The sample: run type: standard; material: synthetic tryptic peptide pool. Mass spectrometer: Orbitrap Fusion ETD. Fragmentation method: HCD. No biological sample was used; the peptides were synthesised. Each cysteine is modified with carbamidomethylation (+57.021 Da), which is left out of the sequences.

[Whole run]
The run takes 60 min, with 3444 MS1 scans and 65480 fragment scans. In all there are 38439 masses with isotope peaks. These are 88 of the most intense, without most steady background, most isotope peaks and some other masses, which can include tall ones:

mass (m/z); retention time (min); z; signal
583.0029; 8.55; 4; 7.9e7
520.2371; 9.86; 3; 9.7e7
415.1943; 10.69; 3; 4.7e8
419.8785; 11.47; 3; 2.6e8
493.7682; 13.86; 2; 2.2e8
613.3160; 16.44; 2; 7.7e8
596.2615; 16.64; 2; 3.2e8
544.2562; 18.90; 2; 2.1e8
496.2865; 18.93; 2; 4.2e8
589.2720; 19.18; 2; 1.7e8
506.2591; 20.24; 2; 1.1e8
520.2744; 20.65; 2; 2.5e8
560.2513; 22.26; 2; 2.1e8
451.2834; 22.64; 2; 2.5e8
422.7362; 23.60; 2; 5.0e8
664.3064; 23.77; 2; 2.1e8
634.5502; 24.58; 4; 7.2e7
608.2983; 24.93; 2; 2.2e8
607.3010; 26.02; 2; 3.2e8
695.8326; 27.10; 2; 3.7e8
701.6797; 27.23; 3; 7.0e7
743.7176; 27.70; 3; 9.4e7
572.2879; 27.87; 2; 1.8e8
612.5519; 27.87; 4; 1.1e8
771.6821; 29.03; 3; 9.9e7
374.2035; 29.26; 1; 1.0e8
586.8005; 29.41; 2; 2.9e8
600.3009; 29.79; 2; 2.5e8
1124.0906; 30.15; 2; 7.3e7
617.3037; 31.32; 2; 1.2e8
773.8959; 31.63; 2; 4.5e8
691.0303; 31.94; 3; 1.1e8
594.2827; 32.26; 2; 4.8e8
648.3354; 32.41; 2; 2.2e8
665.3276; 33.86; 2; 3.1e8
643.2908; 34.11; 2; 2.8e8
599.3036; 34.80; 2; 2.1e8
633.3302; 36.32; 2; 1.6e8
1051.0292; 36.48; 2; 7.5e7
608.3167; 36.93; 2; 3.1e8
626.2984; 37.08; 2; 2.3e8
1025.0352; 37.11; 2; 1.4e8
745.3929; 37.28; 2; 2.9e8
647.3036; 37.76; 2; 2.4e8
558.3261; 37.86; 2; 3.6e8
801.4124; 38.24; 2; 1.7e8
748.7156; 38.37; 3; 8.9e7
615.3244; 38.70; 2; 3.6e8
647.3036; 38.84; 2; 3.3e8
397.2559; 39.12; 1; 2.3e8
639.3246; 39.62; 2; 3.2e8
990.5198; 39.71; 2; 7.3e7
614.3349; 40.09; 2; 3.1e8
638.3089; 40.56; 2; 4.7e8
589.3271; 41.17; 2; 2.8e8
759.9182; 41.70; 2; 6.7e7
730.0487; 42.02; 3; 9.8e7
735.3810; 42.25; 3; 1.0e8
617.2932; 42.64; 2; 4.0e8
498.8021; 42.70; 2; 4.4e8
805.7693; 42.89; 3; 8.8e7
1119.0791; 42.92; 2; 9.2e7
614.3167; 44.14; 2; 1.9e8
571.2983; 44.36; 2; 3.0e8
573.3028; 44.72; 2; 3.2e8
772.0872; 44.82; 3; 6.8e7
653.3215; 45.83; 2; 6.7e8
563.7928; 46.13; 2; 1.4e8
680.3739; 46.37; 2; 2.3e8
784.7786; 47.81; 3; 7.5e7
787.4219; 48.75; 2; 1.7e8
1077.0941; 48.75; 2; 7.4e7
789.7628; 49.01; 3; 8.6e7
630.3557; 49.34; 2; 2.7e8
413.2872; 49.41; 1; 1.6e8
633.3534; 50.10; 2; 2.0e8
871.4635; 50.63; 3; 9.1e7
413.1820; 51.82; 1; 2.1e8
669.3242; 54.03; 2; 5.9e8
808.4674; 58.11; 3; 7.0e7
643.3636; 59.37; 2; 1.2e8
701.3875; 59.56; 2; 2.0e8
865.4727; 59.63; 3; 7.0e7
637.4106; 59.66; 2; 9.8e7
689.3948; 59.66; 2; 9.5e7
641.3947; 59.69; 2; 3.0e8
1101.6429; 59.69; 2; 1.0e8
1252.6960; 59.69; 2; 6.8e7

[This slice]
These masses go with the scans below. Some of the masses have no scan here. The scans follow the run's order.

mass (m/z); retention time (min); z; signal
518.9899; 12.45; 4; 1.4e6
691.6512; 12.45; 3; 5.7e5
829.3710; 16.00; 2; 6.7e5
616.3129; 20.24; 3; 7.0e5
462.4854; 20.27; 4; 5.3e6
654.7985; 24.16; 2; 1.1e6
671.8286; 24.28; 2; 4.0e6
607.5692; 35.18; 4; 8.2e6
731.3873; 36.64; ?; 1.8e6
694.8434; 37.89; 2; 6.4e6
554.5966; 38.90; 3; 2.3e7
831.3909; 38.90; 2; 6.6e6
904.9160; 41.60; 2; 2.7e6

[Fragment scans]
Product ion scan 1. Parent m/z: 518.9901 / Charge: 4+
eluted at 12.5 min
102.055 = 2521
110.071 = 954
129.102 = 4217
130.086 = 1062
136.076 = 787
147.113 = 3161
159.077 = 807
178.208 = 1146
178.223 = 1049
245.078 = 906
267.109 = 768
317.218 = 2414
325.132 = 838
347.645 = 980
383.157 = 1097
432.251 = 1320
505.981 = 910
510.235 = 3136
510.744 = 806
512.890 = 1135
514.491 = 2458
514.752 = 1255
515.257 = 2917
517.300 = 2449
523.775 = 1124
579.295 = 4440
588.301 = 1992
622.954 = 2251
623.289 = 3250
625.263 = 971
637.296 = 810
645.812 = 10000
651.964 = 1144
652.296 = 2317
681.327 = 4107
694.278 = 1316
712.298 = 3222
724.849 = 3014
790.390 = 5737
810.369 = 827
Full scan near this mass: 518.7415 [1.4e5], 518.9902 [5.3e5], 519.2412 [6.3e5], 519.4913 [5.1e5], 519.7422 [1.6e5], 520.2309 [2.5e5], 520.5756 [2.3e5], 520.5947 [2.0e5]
ID: TQHEESADEQKGSEAEGLK (confidence 99%)
What each peak is: y_12 2+ = 645.812 | y_8 = 790.390 | y_11-H2O 2+ = 579.295 | y_1-H2O = 129.102 | y_13 2+ = 681.327 | b_6 = 712.298 | y_1 = 147.113 | y_14 2+ = 724.849 | y_10-NH3 2+ = 515.257 | immonium E = 102.055 | precursor-H2O 4+ = 514.491 | y_5 = 517.300 | y_3 = 317.218 | y_11 2+ = 588.301 | b_6-H2O = 694.278 | y_10 2+ = 523.775 | b_7-H2O 2+ = 383.157 | y_1-NH3 = 130.086 | b_6-H2O 2+ = 347.645 | b_5 = 625.263 | immonium H = 110.071 | int DE = 245.078 | y_12-NH3 2+ = 637.296 | int SA = 159.077 | int HE = 267.109

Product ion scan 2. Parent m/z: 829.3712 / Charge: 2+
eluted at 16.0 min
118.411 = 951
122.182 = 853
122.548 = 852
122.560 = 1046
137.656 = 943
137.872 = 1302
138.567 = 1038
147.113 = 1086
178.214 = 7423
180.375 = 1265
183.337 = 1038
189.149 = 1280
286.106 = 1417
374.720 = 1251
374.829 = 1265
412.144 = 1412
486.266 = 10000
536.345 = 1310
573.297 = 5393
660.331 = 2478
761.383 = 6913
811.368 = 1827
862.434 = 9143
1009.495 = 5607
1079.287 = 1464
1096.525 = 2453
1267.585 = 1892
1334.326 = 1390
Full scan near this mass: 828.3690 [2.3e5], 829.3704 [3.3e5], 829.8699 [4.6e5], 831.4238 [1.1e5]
ID: TSDSGNSFTTSSPQNK (confidence 99%)
What each peak is: y_4 = 486.266 | y_8 = 862.434 | y_7 = 761.383 | y_9 = 1009.495 | y_5 = 573.297 | y_6 = 660.331 | y_10 = 1096.525 | y_12 = 1267.585 | b_3-H2O = 286.106 | y_1 = 147.113

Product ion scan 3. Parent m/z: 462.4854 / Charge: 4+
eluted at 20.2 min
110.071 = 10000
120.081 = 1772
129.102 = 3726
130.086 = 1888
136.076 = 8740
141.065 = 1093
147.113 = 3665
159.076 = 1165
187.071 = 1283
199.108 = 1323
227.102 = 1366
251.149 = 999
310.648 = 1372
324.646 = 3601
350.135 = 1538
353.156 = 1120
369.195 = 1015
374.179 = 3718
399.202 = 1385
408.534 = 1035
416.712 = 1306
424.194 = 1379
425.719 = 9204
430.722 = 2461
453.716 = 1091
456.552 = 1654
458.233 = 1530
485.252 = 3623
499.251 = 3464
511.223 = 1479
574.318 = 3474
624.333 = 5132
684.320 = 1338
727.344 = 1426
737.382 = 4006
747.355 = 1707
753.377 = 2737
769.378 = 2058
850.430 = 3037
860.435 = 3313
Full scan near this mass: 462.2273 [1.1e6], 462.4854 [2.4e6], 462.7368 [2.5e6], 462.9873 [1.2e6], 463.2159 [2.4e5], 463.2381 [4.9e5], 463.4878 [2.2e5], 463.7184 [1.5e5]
ID: HGSAASHVLHPESGLGYK (confidence 99%)
What each peak is: immonium H = 110.071 | y_8 2+ = 425.719 | immonium Y = 136.076 | y_6 = 624.333 | y_1-H2O = 129.102 | b_8 2+ = 374.179 | y_1 = 147.113 | b_7 2+ = 324.646 | b_10 2+ = 499.251 | b_9 = 860.435 | y_8 = 850.430 | y_7 = 753.377 | b_9 2+ = 430.722 | b_16 2+ = 769.378 | y_1-NH3 = 130.086 | b_8 = 747.355 | b_14 3+ = 456.552 | b_6 = 511.223 | b_5 = 424.194 | int PE = 227.102 | b_14 2+ = 684.320 | int PE-CO = 199.108 | y_8-H2O 2+ = 416.712 | int SA = 159.076 | b_4 = 353.156 | int SA-H2O = 141.065 | b_12 3+ = 408.534 | int LH = 251.149

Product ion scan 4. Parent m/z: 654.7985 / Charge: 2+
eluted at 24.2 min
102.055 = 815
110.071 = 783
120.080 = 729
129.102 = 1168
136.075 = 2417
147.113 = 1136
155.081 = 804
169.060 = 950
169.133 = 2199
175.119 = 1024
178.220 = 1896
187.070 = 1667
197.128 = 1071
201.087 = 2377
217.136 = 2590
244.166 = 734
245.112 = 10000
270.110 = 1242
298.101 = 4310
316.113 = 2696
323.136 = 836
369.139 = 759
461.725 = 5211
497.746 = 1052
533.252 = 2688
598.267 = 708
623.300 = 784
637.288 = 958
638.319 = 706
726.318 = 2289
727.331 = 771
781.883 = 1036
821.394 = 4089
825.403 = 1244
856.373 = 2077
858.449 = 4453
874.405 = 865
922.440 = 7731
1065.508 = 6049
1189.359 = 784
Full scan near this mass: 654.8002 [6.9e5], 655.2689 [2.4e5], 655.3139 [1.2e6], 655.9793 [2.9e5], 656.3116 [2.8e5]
ID: EGEAPVQM[Oxidation]EFR (confidence 99%)
What each peak is: y_7 = 922.440 | y_7 2+ = 461.725 | y_7-CH4SO = 858.449 | b_3-H2O = 298.101 | b_3 = 316.113 | y_5 = 726.318 | b_2 = 187.070 | y_6 = 825.403 | y_1 = 175.119 | b_2-H2O = 169.060 | a_1 = 102.055 | y_5 13C = 727.331 | b_4-H2O = 369.139 | immonium F = 120.080 | y_4 = 598.267

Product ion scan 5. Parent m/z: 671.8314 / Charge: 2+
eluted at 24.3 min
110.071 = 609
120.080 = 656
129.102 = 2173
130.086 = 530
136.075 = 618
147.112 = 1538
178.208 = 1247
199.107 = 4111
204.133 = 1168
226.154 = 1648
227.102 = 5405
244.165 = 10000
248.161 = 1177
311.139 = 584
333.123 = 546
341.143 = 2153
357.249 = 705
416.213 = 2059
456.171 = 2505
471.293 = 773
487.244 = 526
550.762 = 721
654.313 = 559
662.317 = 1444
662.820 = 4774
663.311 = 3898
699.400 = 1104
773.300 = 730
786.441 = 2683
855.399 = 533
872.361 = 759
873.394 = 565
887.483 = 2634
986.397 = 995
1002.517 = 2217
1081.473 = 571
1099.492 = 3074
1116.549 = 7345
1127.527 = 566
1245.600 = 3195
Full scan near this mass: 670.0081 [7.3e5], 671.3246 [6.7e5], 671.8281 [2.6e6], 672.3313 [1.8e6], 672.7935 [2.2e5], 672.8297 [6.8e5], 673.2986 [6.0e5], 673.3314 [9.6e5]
ID: PENDTSEVNLPK (confidence 99%)
What each peak is: y_2 = 244.165 | y_10 = 1116.549 | b_2 = 227.102 | precursor-H2O 2+ = 662.820 | a_2 = 199.107 | precursor-NH3 2+ = 663.311 | y_11 = 1245.600 | b_10 = 1099.492 | y_7 = 786.441 | y_8 = 887.483 | b_4 = 456.171 | y_9 = 1002.517 | y_1-H2O = 129.102 | b_3 = 341.143 | y_2-H2O = 226.154 | y_1 = 147.112 | y_6 = 699.400 | b_9 = 986.397 | y_4 = 471.293 | b_8 = 872.361 | b_7 = 773.300 | y_3 = 357.249 | b_10-H2O = 1081.473 | y_1-NH3 = 130.086

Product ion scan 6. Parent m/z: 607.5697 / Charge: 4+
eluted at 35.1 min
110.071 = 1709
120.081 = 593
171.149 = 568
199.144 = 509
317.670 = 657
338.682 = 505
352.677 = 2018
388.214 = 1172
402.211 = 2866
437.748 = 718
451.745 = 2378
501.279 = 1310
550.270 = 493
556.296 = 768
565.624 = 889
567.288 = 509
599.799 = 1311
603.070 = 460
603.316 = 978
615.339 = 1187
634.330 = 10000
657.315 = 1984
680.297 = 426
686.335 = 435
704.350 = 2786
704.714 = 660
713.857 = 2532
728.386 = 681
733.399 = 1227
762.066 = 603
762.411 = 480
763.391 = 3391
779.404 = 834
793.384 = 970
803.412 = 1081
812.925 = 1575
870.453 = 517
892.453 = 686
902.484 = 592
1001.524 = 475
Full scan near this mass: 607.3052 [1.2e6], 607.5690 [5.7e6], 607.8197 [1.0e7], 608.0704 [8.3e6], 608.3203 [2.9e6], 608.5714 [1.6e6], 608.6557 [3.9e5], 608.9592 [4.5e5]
ID: SGTAHIHVVVLDVNDHVPQFSR (confidence 99%)
What each peak is: y_5 = 634.330 | y_13 2+ = 763.391 | b_8 2+ = 402.211 | b_7 = 704.350 | y_12 2+ = 713.857 | b_9 2+ = 451.745 | b_7 2+ = 352.677 | y_11 2+ = 657.315 | immonium H = 110.071 | y_14 2+ = 812.925 | y_10 2+ = 599.799 | b_10 2+ = 501.279 | y_6 = 733.399 | b_12 2+ = 615.339 | int HIH = 388.214 | b_8 = 803.412 | precursor-NH3 4+ = 603.316 | b_16 3+ = 565.624 | b_15 2+ = 779.404 | y_5 2+ = 317.670 | immonium F = 120.081 | b_9 = 902.484 | int VV-CO = 171.149 | y_7 = 870.453 | int VV = 199.144 | b_6 = 567.288 | y_9 2+ = 550.270 | precursor-H2O 4+ = 603.070 | b_7-H2O = 686.335

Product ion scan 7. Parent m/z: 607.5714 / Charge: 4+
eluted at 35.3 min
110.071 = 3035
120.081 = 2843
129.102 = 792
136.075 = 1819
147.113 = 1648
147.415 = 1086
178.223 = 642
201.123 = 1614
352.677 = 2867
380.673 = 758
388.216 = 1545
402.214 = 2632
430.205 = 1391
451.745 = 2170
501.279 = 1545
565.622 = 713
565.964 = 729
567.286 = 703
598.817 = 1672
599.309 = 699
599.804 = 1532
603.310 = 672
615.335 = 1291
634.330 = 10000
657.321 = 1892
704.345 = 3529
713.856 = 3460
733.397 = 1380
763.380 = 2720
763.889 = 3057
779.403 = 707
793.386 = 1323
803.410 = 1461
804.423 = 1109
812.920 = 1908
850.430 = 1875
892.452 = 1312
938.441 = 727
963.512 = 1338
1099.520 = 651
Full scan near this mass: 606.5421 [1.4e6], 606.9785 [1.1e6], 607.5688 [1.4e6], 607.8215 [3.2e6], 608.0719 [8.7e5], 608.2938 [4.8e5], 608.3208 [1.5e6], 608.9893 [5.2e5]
Same precursor as scan 6 and at about the same time. Recurring here: that scan's b_16 3+, y_5, y_6, y_10 2+, y_11 2+, y_12 2+, y_13 2+ and y_14 2+.
ID: SGTAHIHVVVLDVNDHVPQFSR (confidence 99%)
What each peak is: y_5 = 634.330 | b_7 = 704.345 | y_12 2+ = 713.856 | y_13 2+ 13C = 763.889 | immonium H = 110.071 | b_7 2+ = 352.677 | immonium F = 120.081 | y_13 2+ = 763.380 | b_8 2+ = 402.214 | b_9 2+ = 451.745 | y_14 2+ = 812.920 | y_11 2+ = 657.321 | b_10 2+ = 501.279 | y_10 2+ = 599.804 | b_8 = 803.410 | y_6 = 733.397 | b_12 2+ = 615.335 | y_14-NH3 2+ = 804.423 | b_16 3+ 13C = 565.964 | b_16 3+ = 565.622 | b_15 2+ = 779.403 | b_6 = 567.286 | precursor-NH3 4+ = 603.310 | y_9 = 1099.520

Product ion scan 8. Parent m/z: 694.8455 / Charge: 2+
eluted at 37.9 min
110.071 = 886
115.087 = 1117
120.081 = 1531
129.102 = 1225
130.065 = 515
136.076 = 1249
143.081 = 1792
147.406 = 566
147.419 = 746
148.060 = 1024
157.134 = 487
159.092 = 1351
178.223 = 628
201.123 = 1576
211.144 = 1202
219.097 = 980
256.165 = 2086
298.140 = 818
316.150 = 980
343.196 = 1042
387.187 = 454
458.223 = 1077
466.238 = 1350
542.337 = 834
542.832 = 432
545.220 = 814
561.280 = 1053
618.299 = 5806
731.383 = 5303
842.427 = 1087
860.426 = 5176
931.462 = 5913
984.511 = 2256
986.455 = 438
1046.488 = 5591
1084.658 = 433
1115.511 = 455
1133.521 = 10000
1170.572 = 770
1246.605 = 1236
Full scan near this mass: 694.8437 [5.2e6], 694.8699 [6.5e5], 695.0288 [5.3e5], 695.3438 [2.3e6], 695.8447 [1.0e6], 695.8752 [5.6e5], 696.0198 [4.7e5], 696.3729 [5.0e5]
ID: AALSDAELGRWAE (confidence 99%)
What each peak is: y_10 = 1133.521 | y_8 = 931.462 | y_5 = 618.299 | y_9 = 1046.488 | y_6 = 731.383 | y_7 = 860.426 | b_10 = 984.511 | b_3 = 256.165 | b_2 = 143.081 | int LS = 201.123 | immonium W = 159.092 | y_8 2+ = 466.238 | y_11 = 1246.605 | a_2 = 115.087 | b_5 = 458.223 | y_4 = 561.280 | b_4 = 343.196 | y_1 = 148.060 | y_2 = 219.097 | int LSD = 316.150 | int LSD-H2O = 298.140 | y_10-H2O = 1115.511 | int ALSD = 387.187

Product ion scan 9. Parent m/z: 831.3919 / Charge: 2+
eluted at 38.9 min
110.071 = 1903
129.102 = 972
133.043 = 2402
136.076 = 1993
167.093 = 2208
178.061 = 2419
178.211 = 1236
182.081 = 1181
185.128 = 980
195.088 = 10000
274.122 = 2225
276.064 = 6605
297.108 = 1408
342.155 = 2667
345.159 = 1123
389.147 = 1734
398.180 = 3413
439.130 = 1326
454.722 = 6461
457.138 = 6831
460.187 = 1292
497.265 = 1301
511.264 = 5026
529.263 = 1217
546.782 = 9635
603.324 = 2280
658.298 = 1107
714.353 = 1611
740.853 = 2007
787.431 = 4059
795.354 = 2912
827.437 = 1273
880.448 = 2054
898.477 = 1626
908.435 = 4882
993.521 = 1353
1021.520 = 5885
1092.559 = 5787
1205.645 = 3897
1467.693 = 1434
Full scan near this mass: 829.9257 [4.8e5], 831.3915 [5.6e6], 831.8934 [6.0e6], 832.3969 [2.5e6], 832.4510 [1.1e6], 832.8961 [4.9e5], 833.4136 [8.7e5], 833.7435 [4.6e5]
ID: GHFNTTHLLALCDY (confidence 99%)
What each peak is: b_2 = 195.088 | b_10 2+ = 546.782 | y_3 = 457.138 | int CD = 276.064 | b_8 2+ = 454.722 | b_9 = 1021.520 | b_10 = 1092.559 | b_9 2+ = 511.264 | b_8 = 908.435 | b_11 = 1205.645 | b_7 2+ = 398.180 | b_7 = 795.354 | b_3 = 342.155 | immonium C(cam) = 133.043 | b_11 2+ = 603.324 | int LC = 274.122 | a_2 = 167.093 | a_8 = 880.448 | b_13 2+ = 740.853 | immonium Y = 136.076 | immonium H = 110.071 | int LCD = 389.147 | y_12 = 1467.693 | y_2 = 297.108 | a_9 = 993.521 | y_3-H2O = 439.130 | int ALCD = 460.187 | y_1 = 182.081 | int ALC = 345.159 | b_6 = 658.298 | int LA = 185.128

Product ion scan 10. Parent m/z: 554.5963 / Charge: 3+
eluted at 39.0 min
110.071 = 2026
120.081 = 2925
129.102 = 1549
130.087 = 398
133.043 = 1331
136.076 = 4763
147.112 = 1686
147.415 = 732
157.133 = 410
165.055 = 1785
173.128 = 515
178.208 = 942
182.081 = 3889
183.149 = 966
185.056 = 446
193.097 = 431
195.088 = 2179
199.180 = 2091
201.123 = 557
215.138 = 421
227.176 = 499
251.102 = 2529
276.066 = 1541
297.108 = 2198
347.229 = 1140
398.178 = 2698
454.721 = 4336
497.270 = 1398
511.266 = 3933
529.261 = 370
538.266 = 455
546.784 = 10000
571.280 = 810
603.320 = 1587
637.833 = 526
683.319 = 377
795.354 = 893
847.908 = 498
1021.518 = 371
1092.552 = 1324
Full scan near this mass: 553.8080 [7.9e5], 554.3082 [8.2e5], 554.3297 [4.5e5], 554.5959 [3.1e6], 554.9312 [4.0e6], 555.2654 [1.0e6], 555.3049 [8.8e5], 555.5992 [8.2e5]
Same neutral mass as scan 9, at another charge and at about the same time. Shared peaks include that scan's b_8 2+, b_9, b_9 2+, b_10, b_10 2+, b_11 2+, y_1 and y_2.
ID: GHFNTTHLLALCDY (confidence 99%)
What each peak is: b_10 2+ = 546.784 | immonium Y = 136.076 | b_8 2+ = 454.721 | b_9 2+ = 511.266 | y_1 = 182.081 | immonium F = 120.081 | b_7 2+ = 398.178 | y_2 = 297.108 | b_2 = 195.088 | int LL-CO = 199.180 | immonium H = 110.071 | b_11 2+ = 603.320 | int CD = 276.066 | immonium C(cam) = 133.043 | b_10 = 1092.552 | b_7 = 795.354 | int LL = 227.176 | b_10-NH3 2+ = 538.266 | b_9 = 1021.518

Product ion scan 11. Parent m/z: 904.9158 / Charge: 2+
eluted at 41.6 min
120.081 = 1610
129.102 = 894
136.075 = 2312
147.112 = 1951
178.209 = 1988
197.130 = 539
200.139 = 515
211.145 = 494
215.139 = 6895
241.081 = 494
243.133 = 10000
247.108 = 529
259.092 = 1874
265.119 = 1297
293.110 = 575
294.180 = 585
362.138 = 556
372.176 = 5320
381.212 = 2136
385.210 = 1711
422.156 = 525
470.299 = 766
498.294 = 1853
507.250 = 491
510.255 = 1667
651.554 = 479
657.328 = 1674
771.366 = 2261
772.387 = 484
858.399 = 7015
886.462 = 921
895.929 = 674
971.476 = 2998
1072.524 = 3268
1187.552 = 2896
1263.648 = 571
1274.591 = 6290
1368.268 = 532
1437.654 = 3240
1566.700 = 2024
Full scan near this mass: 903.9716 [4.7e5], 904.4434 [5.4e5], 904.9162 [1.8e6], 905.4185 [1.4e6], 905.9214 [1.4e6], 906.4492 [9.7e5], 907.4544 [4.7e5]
ID: IEEYSDTLSNFESFK (confidence 99%)
What each peak is: b_2 = 243.133 | y_7 = 858.399 | a_2 = 215.139 | y_11 = 1274.591 | b_3 = 372.176 | y_9 = 1072.524 | y_12 = 1437.654 | y_8 = 971.476 | y_10 = 1187.552 | immonium Y = 136.075 | y_6 = 771.366 | y_3 = 381.212 | y_13 = 1566.700 | y_1 = 147.112 | int EE = 259.092 | y_5 = 657.328 | y_4 = 510.255 | immonium F = 120.081 | int EY-CO = 265.119 | y_1-H2O = 129.102 | y_2 = 294.180 | int EY = 293.110 | int EEY = 422.156 | int EE-H2O = 241.081

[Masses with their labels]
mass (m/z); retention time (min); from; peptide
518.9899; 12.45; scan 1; TQHEESADEQKGSEAEGLK
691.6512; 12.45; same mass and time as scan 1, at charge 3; TQHEESADEQKGSEAEGLK
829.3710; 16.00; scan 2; TSDSGNSFTTSSPQNK
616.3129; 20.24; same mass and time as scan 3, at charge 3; HGSAASHVLHPESGLGYK
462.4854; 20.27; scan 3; HGSAASHVLHPESGLGYK
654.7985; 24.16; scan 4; EGEAPVQM[Oxidation]EFR
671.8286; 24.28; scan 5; PENDTSEVNLPK
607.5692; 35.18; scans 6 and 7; SGTAHIHVVVLDVNDHVPQFSR
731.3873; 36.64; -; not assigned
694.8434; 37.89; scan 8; AALSDAELGRWAE
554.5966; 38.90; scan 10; GHFNTTHLLALCDY
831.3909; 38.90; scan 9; GHFNTTHLLALCDY
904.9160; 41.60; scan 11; IEEYSDTLSNFESFK